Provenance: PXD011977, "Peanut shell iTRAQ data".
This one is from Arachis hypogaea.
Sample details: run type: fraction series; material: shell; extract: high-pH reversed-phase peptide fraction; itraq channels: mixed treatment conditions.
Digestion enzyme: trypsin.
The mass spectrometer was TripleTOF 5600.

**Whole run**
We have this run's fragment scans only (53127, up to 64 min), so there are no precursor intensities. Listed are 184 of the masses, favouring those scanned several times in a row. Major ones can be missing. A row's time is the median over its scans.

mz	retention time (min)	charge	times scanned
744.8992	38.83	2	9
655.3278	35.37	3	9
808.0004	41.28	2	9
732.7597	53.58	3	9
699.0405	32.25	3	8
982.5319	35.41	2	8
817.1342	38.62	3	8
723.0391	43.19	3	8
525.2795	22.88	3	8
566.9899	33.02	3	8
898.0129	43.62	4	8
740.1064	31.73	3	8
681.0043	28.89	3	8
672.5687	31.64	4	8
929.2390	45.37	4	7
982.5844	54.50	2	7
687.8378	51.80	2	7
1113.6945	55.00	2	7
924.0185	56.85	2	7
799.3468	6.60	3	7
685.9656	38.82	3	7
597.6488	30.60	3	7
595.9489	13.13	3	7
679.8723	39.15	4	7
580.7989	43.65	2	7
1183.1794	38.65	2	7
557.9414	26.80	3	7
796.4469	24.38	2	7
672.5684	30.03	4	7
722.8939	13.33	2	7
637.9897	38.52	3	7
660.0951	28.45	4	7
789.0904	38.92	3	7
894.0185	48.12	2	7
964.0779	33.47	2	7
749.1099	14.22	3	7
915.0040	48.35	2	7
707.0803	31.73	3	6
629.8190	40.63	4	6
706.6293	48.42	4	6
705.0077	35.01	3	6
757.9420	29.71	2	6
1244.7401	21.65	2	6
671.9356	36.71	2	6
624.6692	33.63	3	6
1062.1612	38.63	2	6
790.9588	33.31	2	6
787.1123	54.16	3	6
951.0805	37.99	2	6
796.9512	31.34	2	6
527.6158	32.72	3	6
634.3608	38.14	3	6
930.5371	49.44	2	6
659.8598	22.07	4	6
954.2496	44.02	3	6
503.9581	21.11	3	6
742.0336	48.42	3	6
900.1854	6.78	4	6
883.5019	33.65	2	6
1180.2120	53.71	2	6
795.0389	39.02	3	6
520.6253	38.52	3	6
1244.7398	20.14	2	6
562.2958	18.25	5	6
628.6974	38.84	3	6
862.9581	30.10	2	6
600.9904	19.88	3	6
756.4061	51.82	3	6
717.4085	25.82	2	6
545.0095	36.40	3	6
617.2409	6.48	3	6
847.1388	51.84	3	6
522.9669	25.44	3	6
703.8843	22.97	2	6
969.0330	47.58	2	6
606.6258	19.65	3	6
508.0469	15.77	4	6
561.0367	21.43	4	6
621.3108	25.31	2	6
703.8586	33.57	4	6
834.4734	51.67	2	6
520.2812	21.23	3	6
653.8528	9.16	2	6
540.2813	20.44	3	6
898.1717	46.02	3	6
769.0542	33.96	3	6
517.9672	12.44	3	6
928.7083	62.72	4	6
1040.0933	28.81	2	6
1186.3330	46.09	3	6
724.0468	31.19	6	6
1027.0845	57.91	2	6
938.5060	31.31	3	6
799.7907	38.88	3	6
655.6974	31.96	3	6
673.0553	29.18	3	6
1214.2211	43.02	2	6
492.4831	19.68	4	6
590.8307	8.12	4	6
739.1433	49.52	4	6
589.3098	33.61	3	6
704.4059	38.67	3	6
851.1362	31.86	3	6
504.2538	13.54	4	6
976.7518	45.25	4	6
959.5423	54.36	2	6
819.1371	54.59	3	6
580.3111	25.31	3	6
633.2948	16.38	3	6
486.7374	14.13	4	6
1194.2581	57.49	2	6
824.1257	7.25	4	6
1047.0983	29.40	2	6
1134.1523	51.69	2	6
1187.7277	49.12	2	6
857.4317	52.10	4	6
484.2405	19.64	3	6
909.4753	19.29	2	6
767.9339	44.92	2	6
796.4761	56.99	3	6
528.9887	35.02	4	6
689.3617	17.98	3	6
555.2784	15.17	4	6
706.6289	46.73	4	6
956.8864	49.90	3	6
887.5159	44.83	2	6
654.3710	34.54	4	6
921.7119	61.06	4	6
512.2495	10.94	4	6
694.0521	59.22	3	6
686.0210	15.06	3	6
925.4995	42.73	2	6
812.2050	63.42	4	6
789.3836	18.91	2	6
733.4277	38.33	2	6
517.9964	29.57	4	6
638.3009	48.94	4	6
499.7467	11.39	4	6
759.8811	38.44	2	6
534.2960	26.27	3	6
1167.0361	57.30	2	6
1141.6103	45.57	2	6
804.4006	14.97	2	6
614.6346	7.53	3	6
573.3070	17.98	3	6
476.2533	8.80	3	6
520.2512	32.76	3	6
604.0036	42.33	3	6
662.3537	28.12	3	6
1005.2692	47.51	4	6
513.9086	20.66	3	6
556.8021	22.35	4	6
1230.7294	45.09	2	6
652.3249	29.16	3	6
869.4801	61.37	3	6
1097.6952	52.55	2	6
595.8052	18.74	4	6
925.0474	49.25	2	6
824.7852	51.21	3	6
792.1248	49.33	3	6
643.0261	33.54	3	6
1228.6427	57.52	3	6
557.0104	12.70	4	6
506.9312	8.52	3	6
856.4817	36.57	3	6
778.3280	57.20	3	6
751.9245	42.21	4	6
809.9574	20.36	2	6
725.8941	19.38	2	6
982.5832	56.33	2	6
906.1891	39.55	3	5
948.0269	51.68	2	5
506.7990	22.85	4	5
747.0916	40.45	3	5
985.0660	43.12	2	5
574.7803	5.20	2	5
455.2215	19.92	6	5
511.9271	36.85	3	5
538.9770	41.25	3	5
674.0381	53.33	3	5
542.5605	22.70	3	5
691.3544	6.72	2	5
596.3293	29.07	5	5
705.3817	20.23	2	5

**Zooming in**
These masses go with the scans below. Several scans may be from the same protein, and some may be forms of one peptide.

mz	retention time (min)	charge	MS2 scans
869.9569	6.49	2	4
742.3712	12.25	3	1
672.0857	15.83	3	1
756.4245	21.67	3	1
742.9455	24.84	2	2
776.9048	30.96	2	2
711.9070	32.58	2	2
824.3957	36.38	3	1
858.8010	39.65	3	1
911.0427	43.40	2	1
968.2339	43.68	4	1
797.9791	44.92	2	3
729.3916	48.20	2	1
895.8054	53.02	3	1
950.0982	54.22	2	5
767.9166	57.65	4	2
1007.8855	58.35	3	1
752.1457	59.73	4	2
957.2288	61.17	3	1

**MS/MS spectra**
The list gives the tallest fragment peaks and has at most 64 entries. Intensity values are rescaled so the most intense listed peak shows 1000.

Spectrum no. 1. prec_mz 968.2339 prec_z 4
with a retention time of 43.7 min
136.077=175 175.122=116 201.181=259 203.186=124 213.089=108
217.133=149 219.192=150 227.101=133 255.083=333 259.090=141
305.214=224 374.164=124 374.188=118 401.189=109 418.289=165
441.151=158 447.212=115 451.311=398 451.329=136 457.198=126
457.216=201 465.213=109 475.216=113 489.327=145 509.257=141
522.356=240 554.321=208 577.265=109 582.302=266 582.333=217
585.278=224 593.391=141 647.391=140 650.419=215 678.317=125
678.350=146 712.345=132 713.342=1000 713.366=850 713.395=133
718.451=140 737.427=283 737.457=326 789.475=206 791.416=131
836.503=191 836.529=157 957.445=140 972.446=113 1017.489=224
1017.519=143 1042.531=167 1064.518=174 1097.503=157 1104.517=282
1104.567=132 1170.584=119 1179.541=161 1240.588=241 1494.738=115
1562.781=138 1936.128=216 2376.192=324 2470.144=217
Interpretation: (itraq8)-GGYMPFETAAALDDPETHPANLYSPEITAAMER
Certainty: high, 90%
Other candidates: n/a
From: UspA domain-containing protein (Ahy_B06g080947, A0A444YJN8)
Identified fragments:
136.077,immonium Y
175.122,y1
305.214,tag ion
465.213,int. PETH
509.257,y9²⁺
554.321,a3
678.317,y6
713.366,b4
791.416,y7
1017.489,y9
1104.517,y10
1179.541,b20-H2O²⁺
1240.588,b9-H2O
1494.738,y13
2470.144,y22

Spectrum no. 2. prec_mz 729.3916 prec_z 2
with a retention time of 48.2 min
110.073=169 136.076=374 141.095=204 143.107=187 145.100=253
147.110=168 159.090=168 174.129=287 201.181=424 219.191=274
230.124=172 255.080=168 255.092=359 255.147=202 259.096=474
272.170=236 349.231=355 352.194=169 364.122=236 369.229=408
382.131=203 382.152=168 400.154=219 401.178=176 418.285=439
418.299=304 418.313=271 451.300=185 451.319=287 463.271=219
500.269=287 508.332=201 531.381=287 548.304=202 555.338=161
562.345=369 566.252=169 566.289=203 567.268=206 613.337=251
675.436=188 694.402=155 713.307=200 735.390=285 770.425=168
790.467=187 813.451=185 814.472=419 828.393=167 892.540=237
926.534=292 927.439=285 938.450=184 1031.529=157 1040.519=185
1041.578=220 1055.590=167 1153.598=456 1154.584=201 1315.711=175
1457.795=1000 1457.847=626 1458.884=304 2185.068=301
Interpretation: (itraq8)-LLVFDYMPR
Certainty: moderate, 65%
Other candidates: something else, very low, 35%
From: Protein kinase domain-containing protein (Ahy_A10g049993, A0A445B8E3), if the peptide is right
Identified fragments:
136.076,immonium Y
255.147,y2-NH3
272.170,y2
418.299,b1
531.381,b2
892.540,b5
927.439,y7
1040.519,y8
1055.590,b6

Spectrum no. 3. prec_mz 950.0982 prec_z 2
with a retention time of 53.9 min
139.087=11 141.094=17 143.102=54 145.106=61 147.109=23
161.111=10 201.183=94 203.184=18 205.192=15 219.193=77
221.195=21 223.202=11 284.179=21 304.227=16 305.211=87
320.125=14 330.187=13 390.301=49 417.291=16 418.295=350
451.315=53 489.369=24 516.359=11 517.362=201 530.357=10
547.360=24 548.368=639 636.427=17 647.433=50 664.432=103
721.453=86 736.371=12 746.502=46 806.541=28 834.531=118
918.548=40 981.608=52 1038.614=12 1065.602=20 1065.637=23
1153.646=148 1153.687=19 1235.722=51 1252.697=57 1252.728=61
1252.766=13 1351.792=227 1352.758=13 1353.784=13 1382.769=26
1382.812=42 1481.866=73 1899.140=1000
Interpretation: (itraq8)-IVFGLFGDVVPK(itraq8)
Certainty: very high, 99%
Other candidates: n/a
From: Peptidyl-prolyl cis-trans isomerase (Ahy_A09g045088, A0A445BLI6)
Identified fragments:
305.211,tag ion
320.125,int. FGD
390.301,a1
418.295,b1
451.315,y1
489.369,a2
517.362,b2
530.357,y2-H2O
548.368,y2
636.427,a3
647.433,y3
664.432,b3
721.453,b4
746.502,y4
806.541,a5
834.531,b5
918.548,y6
981.608,b6
1038.614,b7
1065.637,y7
1153.646,b8
1235.722,y9
1252.728,b9
1351.792,b10
1382.812,y10
1481.866,y11
1899.140,parent

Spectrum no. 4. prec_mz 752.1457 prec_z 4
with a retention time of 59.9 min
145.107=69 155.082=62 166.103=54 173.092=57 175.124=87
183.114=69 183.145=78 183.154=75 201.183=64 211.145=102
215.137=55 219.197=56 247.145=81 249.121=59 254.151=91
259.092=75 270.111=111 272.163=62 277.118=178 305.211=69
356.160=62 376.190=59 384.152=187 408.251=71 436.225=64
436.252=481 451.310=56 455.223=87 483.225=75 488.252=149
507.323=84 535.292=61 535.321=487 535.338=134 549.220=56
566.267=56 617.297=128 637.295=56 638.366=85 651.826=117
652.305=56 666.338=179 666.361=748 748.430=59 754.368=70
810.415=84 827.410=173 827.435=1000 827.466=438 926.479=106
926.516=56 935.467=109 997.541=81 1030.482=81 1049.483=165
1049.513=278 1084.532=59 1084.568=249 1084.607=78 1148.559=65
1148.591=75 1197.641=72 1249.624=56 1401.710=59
Interpretation: (itraq8)-MVMPGDNVTAVFELISAVPLEQGQR
Certainty: very high, 99%
Other candidates: n/a
From: Elongation factor Tu (Ahy_B06g080075, A0A444YGW9)
Identified fragments:
155.082,int. PG
173.092,int. TA
211.145,int. PL
247.145,int. VF
249.121,int. FE-CO
277.118,int. FE
305.211,tag ion
384.152,int. PGDN
408.251,a1
436.252,b1
488.252,y4
507.323,a2
535.321,b2
617.297,y5
638.366,a3
666.361,b3
810.415,y7-NH3
827.435,y7
926.516,y8
935.467,b6
997.541,y9
1049.513,b7
1084.568,y10
1148.559,b8
1197.641,y11
1249.624,b9
1401.710,b11-H2O

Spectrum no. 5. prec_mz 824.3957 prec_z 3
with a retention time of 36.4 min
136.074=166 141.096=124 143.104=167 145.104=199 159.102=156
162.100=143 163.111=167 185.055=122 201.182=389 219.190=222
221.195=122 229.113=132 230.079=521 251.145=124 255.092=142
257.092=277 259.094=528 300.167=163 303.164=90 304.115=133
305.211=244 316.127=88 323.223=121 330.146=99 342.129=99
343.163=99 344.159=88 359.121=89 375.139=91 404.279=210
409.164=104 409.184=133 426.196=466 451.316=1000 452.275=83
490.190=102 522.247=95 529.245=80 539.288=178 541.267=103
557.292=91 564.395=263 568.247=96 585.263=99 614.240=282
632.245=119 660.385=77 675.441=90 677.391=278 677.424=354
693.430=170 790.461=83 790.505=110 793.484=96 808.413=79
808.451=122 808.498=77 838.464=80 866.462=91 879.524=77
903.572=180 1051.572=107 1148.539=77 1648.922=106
Interpretation: DNLTLWTSDMQDDGADEIK(itraq8)
Certainty: high, 90%
Other candidates: n/a
From: 14-3-3 domain-containing protein (Ahy_A07g033487, A0A445C9D4)
Identified fragments:
230.079,b2
304.115,int. TSD
343.163,b3
359.121,int. QDD
426.196,b4-H2O
451.316,y1
539.288,b5-H2O
557.292,b5
564.395,y2
675.441,y3-H2O
790.461,y4-H2O
879.524,y5
1051.572,y7

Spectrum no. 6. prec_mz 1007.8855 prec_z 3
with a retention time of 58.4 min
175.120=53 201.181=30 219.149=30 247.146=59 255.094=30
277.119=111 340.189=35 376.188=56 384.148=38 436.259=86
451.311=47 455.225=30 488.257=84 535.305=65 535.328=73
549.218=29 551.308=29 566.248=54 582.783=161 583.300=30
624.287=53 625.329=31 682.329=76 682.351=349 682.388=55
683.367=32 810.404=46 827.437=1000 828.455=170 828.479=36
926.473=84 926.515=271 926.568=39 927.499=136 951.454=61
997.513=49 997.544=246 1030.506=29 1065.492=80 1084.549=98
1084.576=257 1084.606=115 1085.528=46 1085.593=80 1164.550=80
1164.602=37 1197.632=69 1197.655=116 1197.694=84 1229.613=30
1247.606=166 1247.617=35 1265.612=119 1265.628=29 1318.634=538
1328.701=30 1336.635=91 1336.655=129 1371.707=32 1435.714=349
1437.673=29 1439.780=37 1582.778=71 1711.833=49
Against scan 4, the neutral mass is about 16.08 Da heavier. The peaks in common include that scan's b1, b2, y4, y7, y8, y9, y10 and y11.
Interpretation: (itraq8)-MVM(ox)PGDNVTAVFELISAVPLEQGQR
Certainty: high, 95%
Other candidates: n/a
From: Elongation factor Tu (Ahy_B06g080075, A0A444YGW9)
Identified fragments:
175.120,y1
219.149,int. VF-CO
247.146,int. VF
277.119,int. FE
340.189,int. PLE
376.188,int. VFE
384.148,int. PGDN
436.259,b1
488.257,y4
535.328,b2
682.351,b3
810.404,y7-NH3
827.437,y7
926.515,y8
951.454,b6
997.544,y9
1065.492,b7
1084.576,y10
1164.550,b8
1197.655,y11
1247.606,b9-H2O
1265.612,b9
1318.634,b10-H2O
1336.655,b10
1435.714,b11
1439.780,y13
1582.778,b12
1711.833,b13

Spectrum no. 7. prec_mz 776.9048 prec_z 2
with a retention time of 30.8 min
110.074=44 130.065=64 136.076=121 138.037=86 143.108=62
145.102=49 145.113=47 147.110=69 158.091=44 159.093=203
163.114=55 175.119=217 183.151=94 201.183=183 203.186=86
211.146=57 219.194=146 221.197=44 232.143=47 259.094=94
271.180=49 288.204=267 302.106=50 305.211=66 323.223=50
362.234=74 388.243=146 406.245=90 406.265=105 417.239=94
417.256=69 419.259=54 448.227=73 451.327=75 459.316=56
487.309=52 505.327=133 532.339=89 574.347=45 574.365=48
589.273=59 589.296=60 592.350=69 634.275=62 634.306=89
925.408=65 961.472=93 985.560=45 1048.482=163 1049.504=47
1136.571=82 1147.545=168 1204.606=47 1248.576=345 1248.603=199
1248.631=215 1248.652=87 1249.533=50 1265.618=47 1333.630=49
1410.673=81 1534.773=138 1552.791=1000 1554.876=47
Interpretation: (itraq8)-TVSWWGDEIR
Certainty: very high, 99%
Other candidates: n/a
From: alpha-D-xyloside xylohydrolase (DS421_19g671600, A0A6B9VD99)
Identified fragments:
158.091,y1-NH3
159.093,immonium W
175.119,y1
271.180,y2-NH3
288.204,y2
305.211,tag ion
406.265,b1
417.239,y3
487.309,b2-H2O
505.327,b2
574.347,b3-H2O
589.296,y5
592.350,b3
1048.482,y8
1136.571,b7
1147.545,y9
1265.618,b8

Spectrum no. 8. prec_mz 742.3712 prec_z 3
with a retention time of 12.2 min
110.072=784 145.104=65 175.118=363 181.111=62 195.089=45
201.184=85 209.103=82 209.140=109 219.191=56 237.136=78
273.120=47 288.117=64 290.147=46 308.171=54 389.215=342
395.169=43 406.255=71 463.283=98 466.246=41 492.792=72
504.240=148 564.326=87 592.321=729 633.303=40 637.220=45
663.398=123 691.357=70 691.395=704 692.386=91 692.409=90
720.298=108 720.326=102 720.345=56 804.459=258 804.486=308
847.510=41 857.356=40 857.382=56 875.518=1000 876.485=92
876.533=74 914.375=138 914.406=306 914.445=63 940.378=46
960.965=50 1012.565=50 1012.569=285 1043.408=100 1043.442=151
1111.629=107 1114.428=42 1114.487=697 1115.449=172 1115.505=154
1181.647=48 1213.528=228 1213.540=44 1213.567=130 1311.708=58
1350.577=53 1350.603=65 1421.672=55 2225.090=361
Interpretation: (itraq8)-TGEVIAHVAEGHSEDVDR
Certainty: very high, 99%
Other candidates: n/a
From: aldehyde dehydrogenase (NAD(+)) (Ahy_B03g062736, A0A444ZVP7)
Identified fragments:
110.072,immonium H
175.118,y1
195.089,int. GH
209.103,int. AH
209.140,int. HV-CO
237.136,int. HV
273.120,y2-NH3
290.147,y2
308.171,int. AHV
389.215,y3
395.169,int. AEGH
406.255,b1
463.283,b2
504.240,y4
564.326,a3
592.321,b3
663.398,a4
691.395,b4
720.326,y6
804.486,b5
857.382,y7
875.518,b6
914.406,y8
1012.569,b7
1043.442,y9
1111.629,b8
1114.487,y10
1213.540,y11
1311.708,b10
1350.603,y12

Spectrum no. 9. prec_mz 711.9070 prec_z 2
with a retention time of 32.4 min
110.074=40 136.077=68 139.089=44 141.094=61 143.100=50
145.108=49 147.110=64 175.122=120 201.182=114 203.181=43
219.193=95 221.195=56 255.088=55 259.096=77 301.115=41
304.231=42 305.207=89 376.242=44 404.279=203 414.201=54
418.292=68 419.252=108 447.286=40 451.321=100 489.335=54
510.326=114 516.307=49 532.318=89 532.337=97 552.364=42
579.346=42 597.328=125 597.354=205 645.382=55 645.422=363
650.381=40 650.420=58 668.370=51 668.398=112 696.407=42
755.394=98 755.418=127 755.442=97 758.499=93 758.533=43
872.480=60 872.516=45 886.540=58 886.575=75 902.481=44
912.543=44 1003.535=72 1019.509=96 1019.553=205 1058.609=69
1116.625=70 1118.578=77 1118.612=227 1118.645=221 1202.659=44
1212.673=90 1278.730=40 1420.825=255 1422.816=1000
Interpretation: (itraq8)-VFVQEVLER
Certainty: high, 90%
Other candidates: n/a
From: Nuclear cap-binding protein subunit 1 (Ahy_A06g029507, A0A445CTD5)
Identified fragments:
175.122,y1
404.279,b1
516.307,y4
650.420,b3
755.394,y6-H2O
872.480,y7
1019.553,y8
1422.816,parent

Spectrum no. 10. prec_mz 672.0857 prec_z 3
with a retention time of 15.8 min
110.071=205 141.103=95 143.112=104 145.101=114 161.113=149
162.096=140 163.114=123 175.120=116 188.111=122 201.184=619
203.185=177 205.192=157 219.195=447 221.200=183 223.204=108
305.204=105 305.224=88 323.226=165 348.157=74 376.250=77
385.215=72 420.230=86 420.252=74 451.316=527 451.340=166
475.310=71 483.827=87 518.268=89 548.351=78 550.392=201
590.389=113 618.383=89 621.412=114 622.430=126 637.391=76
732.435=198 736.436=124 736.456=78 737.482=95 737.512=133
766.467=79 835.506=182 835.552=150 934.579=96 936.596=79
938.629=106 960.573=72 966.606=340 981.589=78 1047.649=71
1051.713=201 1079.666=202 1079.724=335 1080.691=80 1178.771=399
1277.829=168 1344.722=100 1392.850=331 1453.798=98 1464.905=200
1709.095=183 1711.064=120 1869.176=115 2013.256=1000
Interpretation: (itraq8)-K(itraq8)TQNVVDAVK(itraq8)
Certainty: very high, 98%
Other candidates: n/a
From: Uncharacterized protein (Ahy_B09g099257, A0A444XTA7)
Identified fragments:
451.316,y1
550.392,y2
621.412,y3
736.456,y4
737.512,b1
835.506,y5
934.579,y6
938.629,a3
966.606,b3

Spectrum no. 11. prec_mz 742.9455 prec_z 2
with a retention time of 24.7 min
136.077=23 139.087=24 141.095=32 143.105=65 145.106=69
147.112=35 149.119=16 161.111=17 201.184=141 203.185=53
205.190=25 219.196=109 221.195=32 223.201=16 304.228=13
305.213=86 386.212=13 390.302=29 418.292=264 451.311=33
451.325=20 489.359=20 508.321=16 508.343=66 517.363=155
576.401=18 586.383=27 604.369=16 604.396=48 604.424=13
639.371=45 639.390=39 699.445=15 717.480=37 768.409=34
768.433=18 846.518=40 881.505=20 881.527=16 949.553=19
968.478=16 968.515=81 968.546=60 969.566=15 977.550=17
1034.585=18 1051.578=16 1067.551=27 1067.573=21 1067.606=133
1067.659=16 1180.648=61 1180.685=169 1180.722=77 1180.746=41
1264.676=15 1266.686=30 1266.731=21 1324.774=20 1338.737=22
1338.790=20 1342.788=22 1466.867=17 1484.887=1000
Interpretation: (itraq8)-LVSLEMGK(itraq8)
Certainty: very high, 99%
Other candidates: n/a
From: Aldehyde dehydrogenase family 7 member A1 (Ahy_B03g065343, A0A445A1D6)
Identified fragments:
305.213,tag ion
390.302,a1
418.292,b1
451.325,y1
508.343,y2
517.363,b2
576.401,a3
586.383,b3-H2O
604.396,b3
639.371,y3
717.480,b4
768.433,y4
846.518,b5
881.505,y5
968.546,y6
977.550,b6
1034.585,b7
1067.606,y7
1484.887,parent

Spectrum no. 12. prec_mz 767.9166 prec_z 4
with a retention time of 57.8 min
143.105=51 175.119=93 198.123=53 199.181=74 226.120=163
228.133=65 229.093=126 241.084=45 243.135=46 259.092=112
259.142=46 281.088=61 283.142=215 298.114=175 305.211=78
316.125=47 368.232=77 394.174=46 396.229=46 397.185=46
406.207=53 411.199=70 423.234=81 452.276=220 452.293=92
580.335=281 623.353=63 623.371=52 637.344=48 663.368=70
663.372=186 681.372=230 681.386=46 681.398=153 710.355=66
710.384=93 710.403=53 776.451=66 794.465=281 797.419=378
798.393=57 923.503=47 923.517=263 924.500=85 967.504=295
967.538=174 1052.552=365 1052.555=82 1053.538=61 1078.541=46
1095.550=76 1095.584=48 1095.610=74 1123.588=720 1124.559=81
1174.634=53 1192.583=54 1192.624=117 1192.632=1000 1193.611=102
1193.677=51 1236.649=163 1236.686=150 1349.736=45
Interpretation: (itraq8)-FQTLEEAIILNNSVPQGLSSSIFTR
Certainty: very high, 99%
Other candidates: n/a
From: Aldehyde dehydrogenase family 7 member A1 (Ahy_B03g065343, A0A445A1D6)
Identified fragments:
175.119,y1
198.123,int. PQ-CO
226.120,int. PQ
228.133,int. LN
229.093,int. NN
243.135,int. LE
259.092,int. EE
259.142,y2-NH3
283.142,int. PQG
298.114,int. NNS-H2O
305.211,tag ion
316.125,int. NNS
406.207,y3-NH3
423.234,y3
452.276,b1
580.335,b2
623.353,y5
637.344,y12-H2O²⁺
663.372,b3-H2O
681.386,b3
710.384,y6
776.451,b4-H2O
794.465,b4
797.419,y7
923.517,b5
967.504,y9
1052.555,b6
1078.541,y10-NH3
1095.584,y10
1123.588,b7
1174.634,y11-H2O
1192.632,y11
1236.649,y23-NH3²⁺
1236.686,b8
1349.736,b9

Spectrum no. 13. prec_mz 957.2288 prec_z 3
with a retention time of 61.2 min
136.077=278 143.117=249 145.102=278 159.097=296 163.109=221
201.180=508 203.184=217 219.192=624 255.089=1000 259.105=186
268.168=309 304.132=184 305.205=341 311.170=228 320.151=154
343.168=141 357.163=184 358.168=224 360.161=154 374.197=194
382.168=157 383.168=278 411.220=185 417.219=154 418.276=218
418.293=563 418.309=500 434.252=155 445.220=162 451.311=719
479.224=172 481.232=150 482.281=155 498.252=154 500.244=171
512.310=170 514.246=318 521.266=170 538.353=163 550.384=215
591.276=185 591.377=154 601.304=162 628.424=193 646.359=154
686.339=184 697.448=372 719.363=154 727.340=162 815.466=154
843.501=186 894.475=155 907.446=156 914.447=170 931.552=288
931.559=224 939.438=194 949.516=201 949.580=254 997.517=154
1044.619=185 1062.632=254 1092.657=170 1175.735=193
Interpretation: (itraq8)-IPLYGTLIGLINLENEDFVK(itraq8)
Certainty: high, 90%
Other candidates: n/a
From: Nuclear cap-binding protein subunit 1 (Ahy_A06g029507, A0A445CTD5)
Identified fragments:
136.077,immonium Y
418.293,b1
451.311,y1
550.384,y2
628.424,b3
697.448,y3
931.552,b6-H2O
949.580,b6
1044.619,b7-H2O
1062.632,b7
1175.735,b8

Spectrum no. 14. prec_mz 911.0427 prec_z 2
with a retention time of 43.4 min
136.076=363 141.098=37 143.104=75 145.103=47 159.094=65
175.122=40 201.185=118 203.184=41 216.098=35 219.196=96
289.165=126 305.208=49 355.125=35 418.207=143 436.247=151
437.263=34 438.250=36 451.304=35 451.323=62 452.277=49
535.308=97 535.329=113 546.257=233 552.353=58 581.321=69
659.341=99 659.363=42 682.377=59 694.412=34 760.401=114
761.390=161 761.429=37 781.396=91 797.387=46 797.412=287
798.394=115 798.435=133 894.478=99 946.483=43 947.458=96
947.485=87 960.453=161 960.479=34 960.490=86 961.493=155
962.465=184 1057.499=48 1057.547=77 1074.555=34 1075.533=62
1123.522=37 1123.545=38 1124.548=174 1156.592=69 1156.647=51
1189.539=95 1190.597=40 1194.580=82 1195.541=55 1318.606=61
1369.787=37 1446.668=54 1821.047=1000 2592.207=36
Interpretation: (itraq8)-FEAEIYVLTK(itraq8)
Certainty: high, 90%
Other candidates: n/a
From: Elongation factor Tu (Ahy_B06g080075, A0A444YGW9)
Identified fragments:
136.076,immonium Y
451.323,y1
452.277,b1
535.329,y2-NH3
581.321,b2
781.396,b4
894.478,b5
1057.547,b6
1369.787,y9
1821.047,parent
Probably mixed in: (itraq8)-MVFDYYASGAEDQWTLQENR (3+, m/z 909.77): y4 546.257, y5 659.341, b4 797.412, b5 960.479, b6 1123.545, b7 1194.580

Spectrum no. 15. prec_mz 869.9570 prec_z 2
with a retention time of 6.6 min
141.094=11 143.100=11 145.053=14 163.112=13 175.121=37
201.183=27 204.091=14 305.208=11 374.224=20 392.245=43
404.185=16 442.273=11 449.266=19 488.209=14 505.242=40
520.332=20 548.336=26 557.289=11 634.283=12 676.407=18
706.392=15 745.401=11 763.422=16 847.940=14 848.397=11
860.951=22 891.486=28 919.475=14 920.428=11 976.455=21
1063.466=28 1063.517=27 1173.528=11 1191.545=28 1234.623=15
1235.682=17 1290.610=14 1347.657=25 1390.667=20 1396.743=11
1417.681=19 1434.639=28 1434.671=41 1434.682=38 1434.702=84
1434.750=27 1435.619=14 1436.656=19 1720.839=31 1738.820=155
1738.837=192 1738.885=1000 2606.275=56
Interpretation: (itraq8)-SGVQSGATLETGGDR
Certainty: very high, 99%
Other candidates: n/a
From: aldehyde dehydrogenase (NAD(+)) (Ahy_B03g062736, A0A444ZVP7)
Identified fragments:
175.121,y1
392.245,b1
404.185,y4
449.266,b2
488.209,y5-NH3
505.242,y5
520.332,a3
548.336,b3
634.283,y6
745.401,b5-H2O
763.422,b5
848.397,y8
860.951,parent-H2O²⁺
891.486,b7
976.455,y10
1063.517,y11
1173.528,y12-H2O
1191.545,y12
1290.610,y13
1347.657,y14
1738.885,parent

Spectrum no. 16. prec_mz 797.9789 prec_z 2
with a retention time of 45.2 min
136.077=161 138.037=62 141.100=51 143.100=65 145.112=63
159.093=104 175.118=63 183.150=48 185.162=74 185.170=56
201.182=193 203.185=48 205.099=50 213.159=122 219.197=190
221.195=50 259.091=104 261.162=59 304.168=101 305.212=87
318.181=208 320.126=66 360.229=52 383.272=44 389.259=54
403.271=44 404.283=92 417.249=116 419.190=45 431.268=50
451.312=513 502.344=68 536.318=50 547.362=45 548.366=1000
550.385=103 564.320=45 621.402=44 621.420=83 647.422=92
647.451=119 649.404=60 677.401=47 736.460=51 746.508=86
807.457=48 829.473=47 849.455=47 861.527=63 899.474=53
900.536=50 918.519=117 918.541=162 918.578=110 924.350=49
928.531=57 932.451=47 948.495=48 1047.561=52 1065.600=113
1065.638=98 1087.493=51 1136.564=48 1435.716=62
Relative to scan 3, this peptide measures about 304.24 Da lighter. Recurring here: that scan's y1, y2, y4, y6 and y7.
Interpretation: IVFGLFGDVVPK(itraq8)
Certainty: very high, 99%
Other candidates: n/a
From: Peptidyl-prolyl cis-trans isomerase (Ahy_A09g045088, A0A445BLI6)
Identified fragments:
185.162,a2
213.159,b2
305.212,tag ion
318.181,int. FGL
320.126,int. FGD
360.229,b3
417.249,b4
419.190,int. FGDV
451.312,y1
548.366,y2
647.451,y3
649.404,a6
677.401,b6
746.508,y4
849.455,b8
861.527,y5
900.536,y6-H2O
918.541,y6
1065.638,y7

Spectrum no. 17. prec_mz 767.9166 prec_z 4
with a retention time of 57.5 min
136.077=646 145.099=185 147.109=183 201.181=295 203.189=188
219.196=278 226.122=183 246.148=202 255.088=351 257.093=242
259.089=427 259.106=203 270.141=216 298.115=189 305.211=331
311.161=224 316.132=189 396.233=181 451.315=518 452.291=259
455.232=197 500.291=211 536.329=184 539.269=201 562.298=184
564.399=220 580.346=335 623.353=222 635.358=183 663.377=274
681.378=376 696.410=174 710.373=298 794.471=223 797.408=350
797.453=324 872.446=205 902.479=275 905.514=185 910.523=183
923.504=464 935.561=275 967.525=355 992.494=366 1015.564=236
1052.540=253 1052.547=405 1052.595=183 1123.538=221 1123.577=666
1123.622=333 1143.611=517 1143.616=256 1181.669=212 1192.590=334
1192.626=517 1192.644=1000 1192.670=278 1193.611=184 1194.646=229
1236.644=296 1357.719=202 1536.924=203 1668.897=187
Same precursor as scan 12 and at about the same time. Recurring here: scan 12's b5, b6, b7, y5, y6, y7, y9 and y11.
Interpretation: (itraq8)-FQTLEEAIILNNSVPQGLSSSIFTR
Certainty: very high, 99%
Other candidates: n/a
From: Aldehyde dehydrogenase family 7 member A1 (Ahy_B03g065343, A0A445A1D6)
Identified fragments:
305.211,tag ion
536.329,y4
580.346,b2
623.353,y5
663.377,b3-H2O
681.378,b3
710.373,y6
794.471,b4
797.408,y7
905.514,b5-H2O
923.504,b5
967.525,y9
1052.547,b6
1123.577,b7
1192.626,y11
1194.646,y22²⁺
1236.644,y23-NH3²⁺

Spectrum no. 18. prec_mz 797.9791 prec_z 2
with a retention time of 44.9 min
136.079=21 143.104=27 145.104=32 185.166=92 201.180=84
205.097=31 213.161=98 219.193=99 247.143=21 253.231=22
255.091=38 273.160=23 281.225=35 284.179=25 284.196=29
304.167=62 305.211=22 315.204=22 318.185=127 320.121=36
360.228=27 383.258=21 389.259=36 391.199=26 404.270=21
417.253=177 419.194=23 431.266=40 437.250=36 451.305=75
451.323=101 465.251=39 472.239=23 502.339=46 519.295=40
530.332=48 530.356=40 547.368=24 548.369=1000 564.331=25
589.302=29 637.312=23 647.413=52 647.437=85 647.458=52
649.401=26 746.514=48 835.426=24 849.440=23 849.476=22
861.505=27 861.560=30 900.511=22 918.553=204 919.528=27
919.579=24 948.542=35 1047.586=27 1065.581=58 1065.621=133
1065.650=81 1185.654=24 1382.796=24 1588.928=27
Same precursor as scan 16 and at about the same time. Recurring here: scan 16's b4, b8, y1, y2, y3, y4, y6 and y7.
Interpretation: IVFGLFGDVVPK(itraq8)
Certainty: very high, 99%
Other candidates: n/a
From: Peptidyl-prolyl cis-trans isomerase (Ahy_A09g045088, A0A445BLI6)
Identified fragments:
185.166,a2
205.097,int. FG
213.161,b2
247.143,int. VF
304.167,int. VFG
305.211,tag ion
320.121,int. FGD
360.228,b3
417.253,b4
419.194,int. FGDV
451.323,y1
465.251,int. FGLF
502.339,a5
530.332,b5
530.356,y2-H2O
548.369,y2
647.437,y3
746.514,y4
849.440,b8
918.553,y6
1047.586,b10
1065.621,y7
1382.796,y10

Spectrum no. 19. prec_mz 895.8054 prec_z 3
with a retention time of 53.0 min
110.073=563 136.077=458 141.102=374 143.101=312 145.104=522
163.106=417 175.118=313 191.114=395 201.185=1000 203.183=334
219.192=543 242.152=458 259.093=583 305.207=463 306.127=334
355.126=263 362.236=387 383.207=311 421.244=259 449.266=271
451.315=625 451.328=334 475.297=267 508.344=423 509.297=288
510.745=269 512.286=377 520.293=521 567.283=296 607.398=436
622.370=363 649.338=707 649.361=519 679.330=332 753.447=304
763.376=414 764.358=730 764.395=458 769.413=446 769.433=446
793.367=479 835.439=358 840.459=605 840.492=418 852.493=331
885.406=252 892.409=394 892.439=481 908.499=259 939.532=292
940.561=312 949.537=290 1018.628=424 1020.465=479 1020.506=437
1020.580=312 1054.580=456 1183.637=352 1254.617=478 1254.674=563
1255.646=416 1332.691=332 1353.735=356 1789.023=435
Interpretation: (itraq8)-GSAEDQQLQAVAEDVAASVLHSR
Certainty: very high, 99%
Other candidates: n/a
From: Protein kinase domain-containing protein (Ahy_B01g055250, A0A445AVP7)
Identified fragments:
110.073,immonium H
175.118,y1
242.152,int. AVA
362.236,b1
449.266,b2
512.286,y4
649.338,b4
764.358,b5
769.433,y7
840.459,y8
892.439,b6
939.532,y9
1020.506,b7
1054.580,y10
1332.691,b10
1353.735,y13

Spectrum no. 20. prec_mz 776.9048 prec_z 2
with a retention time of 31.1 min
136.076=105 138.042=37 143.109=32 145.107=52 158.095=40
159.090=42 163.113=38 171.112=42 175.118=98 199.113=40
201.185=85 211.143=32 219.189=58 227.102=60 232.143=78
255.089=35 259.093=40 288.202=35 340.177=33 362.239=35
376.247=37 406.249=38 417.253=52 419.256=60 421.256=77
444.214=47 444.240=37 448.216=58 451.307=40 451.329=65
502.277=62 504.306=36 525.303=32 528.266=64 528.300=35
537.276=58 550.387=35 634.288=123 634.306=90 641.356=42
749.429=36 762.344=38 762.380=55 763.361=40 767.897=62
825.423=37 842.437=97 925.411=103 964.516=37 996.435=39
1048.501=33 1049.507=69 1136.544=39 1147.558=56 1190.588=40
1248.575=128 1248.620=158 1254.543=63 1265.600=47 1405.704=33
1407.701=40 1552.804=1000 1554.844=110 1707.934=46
Same precursor as scan 7 and at about the same time. The peaks in common include scan 7's b8, y1, y2, y8 and y9.
Interpretation: (itraq8)-TVSWWGDEIR
Certainty: high, 90%
Other candidates: n/a
From: alpha-D-xyloside xylohydrolase (DS421_19g671600, A0A6B9VD99)
Identified fragments:
158.095,y1-NH3
159.090,immonium W
175.118,y1
288.202,y2
417.253,y3
767.897,parent-H2O²⁺
964.516,b5
1048.501,y8
1147.558,y9
1265.600,b8
1552.804,parent

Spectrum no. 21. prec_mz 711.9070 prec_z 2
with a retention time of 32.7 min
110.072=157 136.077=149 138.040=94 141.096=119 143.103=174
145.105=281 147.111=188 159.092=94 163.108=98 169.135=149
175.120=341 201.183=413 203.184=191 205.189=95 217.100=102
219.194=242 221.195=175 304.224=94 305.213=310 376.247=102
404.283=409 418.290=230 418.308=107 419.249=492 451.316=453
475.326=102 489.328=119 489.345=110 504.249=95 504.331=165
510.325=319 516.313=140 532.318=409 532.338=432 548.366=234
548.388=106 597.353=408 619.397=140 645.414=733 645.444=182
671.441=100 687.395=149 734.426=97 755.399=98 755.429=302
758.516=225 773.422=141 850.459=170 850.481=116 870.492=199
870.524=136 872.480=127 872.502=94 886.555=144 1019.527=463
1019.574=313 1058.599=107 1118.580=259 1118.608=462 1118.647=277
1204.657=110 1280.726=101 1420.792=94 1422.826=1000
The same precursor as scan 9 and at about the same time. The peaks in common include scan 9's b1, y1, y4 and y7.
Interpretation: (itraq8)-VFVQEVLER
Certainty: high, 90%
Other candidates: n/a
From: Nuclear cap-binding protein subunit 1 (Ahy_A06g029507, A0A445CTD5)
Identified fragments:
175.120,y1
305.213,tag ion
404.283,b1
516.313,y4
755.399,y6-H2O
773.422,y6
872.480,y7
1422.826,parent

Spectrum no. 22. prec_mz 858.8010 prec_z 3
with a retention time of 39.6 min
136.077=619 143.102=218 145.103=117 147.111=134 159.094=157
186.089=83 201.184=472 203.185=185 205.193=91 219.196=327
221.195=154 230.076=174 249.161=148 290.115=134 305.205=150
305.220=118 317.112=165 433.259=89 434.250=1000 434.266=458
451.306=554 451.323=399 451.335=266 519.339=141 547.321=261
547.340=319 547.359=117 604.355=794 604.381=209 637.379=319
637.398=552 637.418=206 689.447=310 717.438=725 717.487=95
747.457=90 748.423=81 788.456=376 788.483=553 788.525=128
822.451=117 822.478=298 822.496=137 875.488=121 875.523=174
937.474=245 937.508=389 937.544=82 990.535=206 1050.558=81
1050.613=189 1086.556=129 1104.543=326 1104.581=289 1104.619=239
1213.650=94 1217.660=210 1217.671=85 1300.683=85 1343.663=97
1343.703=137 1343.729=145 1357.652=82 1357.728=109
Interpretation: (itraq8)-EIGLASNNIGSYIN(deam)GQWK(itraq8) via the M+1 peak
Certainty: moderate, 80%
Other candidates: (itraq8)-EIGLASN(deam)NIGSYINGQWK(itraq8) via the M+1 peak, very low, 5%
From: Aldehyde dehydrogenase family 7 member A1 (Ahy_B03g065343, A0A445A1D6)
Identified fragments under the best match:
136.077,immonium Y
159.094,immonium W
186.089,int. GQ
434.250,b1
451.323,y1
519.339,a2
547.340,b2
604.355,b3
637.398,y2
689.447,a4
717.438,b4
748.423,y3-NH3
788.483,b5
822.478,y4
875.523,b6
937.508,y5
1086.556,b8-NH3
1213.650,y7
1300.683,y8
1343.703,b11-NH3
1357.728,y9

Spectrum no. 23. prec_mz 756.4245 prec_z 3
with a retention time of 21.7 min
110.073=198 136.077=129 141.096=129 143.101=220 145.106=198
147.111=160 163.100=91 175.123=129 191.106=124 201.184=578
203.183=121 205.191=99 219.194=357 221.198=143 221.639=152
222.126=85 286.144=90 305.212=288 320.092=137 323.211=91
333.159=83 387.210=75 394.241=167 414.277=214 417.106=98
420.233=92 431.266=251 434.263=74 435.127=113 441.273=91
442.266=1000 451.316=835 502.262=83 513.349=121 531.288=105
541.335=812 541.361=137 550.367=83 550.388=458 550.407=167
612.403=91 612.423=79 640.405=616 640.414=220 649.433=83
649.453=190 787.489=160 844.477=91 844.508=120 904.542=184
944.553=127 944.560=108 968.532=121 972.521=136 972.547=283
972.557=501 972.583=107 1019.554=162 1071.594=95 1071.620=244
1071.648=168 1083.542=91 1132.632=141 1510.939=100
Interpretation: (itraq8)-HVVFGQVVEGM(ox)DVVK(itraq8)
Certainty: low, 55%
Other candidates: (itraq8)-HVVFGQVIDGM(ox)DVVK(itraq8), very low, 35%
The evidence is split between these peptides.
Identified fragments under the best match:
110.073,immonium H
221.639,b1²⁺
305.212,tag ion
320.092,int. GM(ox)D
394.241,b4²⁺
414.277,a1
442.266,b1
451.316,y1
513.349,a2
541.335,b2
550.388,y2
612.423,a3
640.405,b3
649.453,y3
787.489,b4
844.508,b5
904.542,y6-CH4SO
944.560,a6
968.532,y6
972.557,b6
1071.620,b7

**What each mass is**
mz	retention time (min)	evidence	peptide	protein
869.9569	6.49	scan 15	(itraq8)-SGVQSGATLETGGDR	aldehyde dehydrogenase (NAD(+)) (A0A444ZVP7)
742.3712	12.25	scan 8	(itraq8)-TGEVIAHVAEGHSEDVDR	aldehyde dehydrogenase (NAD(+)) (A0A444ZVP7)
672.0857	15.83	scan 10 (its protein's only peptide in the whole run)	(itraq8)-K(itraq8)TQNVVDAVK(itraq8)	Uncharacterized protein (A0A444XTA7) (rests on one peptide)
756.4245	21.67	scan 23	(itraq8)-HVVFGQVVEGM(ox)DVVK(itraq8) (uncertain)	-
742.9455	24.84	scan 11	(itraq8)-LVSLEMGK(itraq8)	Aldehyde dehydrogenase family 7 member A1 (A0A445A1D6)
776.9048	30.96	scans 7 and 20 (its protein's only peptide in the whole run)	(itraq8)-TVSWWGDEIR	alpha-D-xyloside xylohydrolase (A0A6B9VD99) (rests on one peptide)
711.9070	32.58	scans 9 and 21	(itraq8)-VFVQEVLER	Nuclear cap-binding protein subunit 1 (A0A445CTD5)
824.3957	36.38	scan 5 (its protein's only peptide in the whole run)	DNLTLWTSDMQDDGADEIK(itraq8)	14-3-3 domain-containing protein (A0A445C9D4) (rests on one peptide)
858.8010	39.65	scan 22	(itraq8)-EIGLASNNIGSYIN(deam)GQWK(itraq8) via the M+1 peak (uncertain)	Aldehyde dehydrogenase family 7 member A1 (A0A445A1D6)
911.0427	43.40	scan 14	(itraq8)-FEAEIYVLTK(itraq8)	Elongation factor Tu (A0A444YGW9)
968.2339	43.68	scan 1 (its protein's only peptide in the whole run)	(itraq8)-GGYMPFETAAALDDPETHPANLYSPEITAAMER	UspA domain-containing protein (A0A444YJN8) (rests on one peptide)
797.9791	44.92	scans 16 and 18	IVFGLFGDVVPK(itraq8)	Peptidyl-prolyl cis-trans isomerase (A0A445BLI6)
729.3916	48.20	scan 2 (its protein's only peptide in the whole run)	(itraq8)-LLVFDYMPR (uncertain)	Protein kinase domain-containing protein (A0A445B8E3), if the peptide is right (rests on one peptide)
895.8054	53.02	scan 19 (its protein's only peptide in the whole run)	(itraq8)-GSAEDQQLQAVAEDVAASVLHSR	Protein kinase domain-containing protein (A0A445AVP7) (rests on one peptide)
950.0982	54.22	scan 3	(itraq8)-IVFGLFGDVVPK(itraq8)	Peptidyl-prolyl cis-trans isomerase (A0A445BLI6)
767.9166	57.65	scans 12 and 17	(itraq8)-FQTLEEAIILNNSVPQGLSSSIFTR	Aldehyde dehydrogenase family 7 member A1 (A0A445A1D6)
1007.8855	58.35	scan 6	(itraq8)-MVM(ox)PGDNVTAVFELISAVPLEQGQR	Elongation factor Tu (A0A444YGW9)
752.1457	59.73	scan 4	(itraq8)-MVMPGDNVTAVFELISAVPLEQGQR	Elongation factor Tu (A0A444YGW9)
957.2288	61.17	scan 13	(itraq8)-IPLYGTLIGLINLENEDFVK(itraq8)	Nuclear cap-binding protein subunit 1 (A0A445CTD5)

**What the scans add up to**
- Scans 4, 6 and 14: 2 peptides of Elongation factor Tu (Ahy_B06g080075, A0A444YGW9). These scans cover residues 365-374 and 410-434 of its 454 residues.
- Scans 8 and 15: 2 peptides of aldehyde dehydrogenase (NAD(+)) (Ahy_B03g062736, A0A444ZVP7). These scans cover residues 108-125 and 422-436 of its 564 residues.
- Scans 9, 13 and 21: 2 peptides of Nuclear cap-binding protein subunit 1 (Ahy_A06g029507, A0A445CTD5). These scans cover residues 61-80 and 459-467 of its 877 residues.
- Scans 11, 12, 17 and 22: 3 peptides of Aldehyde dehydrogenase family 7 member A1 (Ahy_B03g065343, A0A445A1D6). These scans cover residues 13-30, 101-108 and 415-439 of its 516 residues.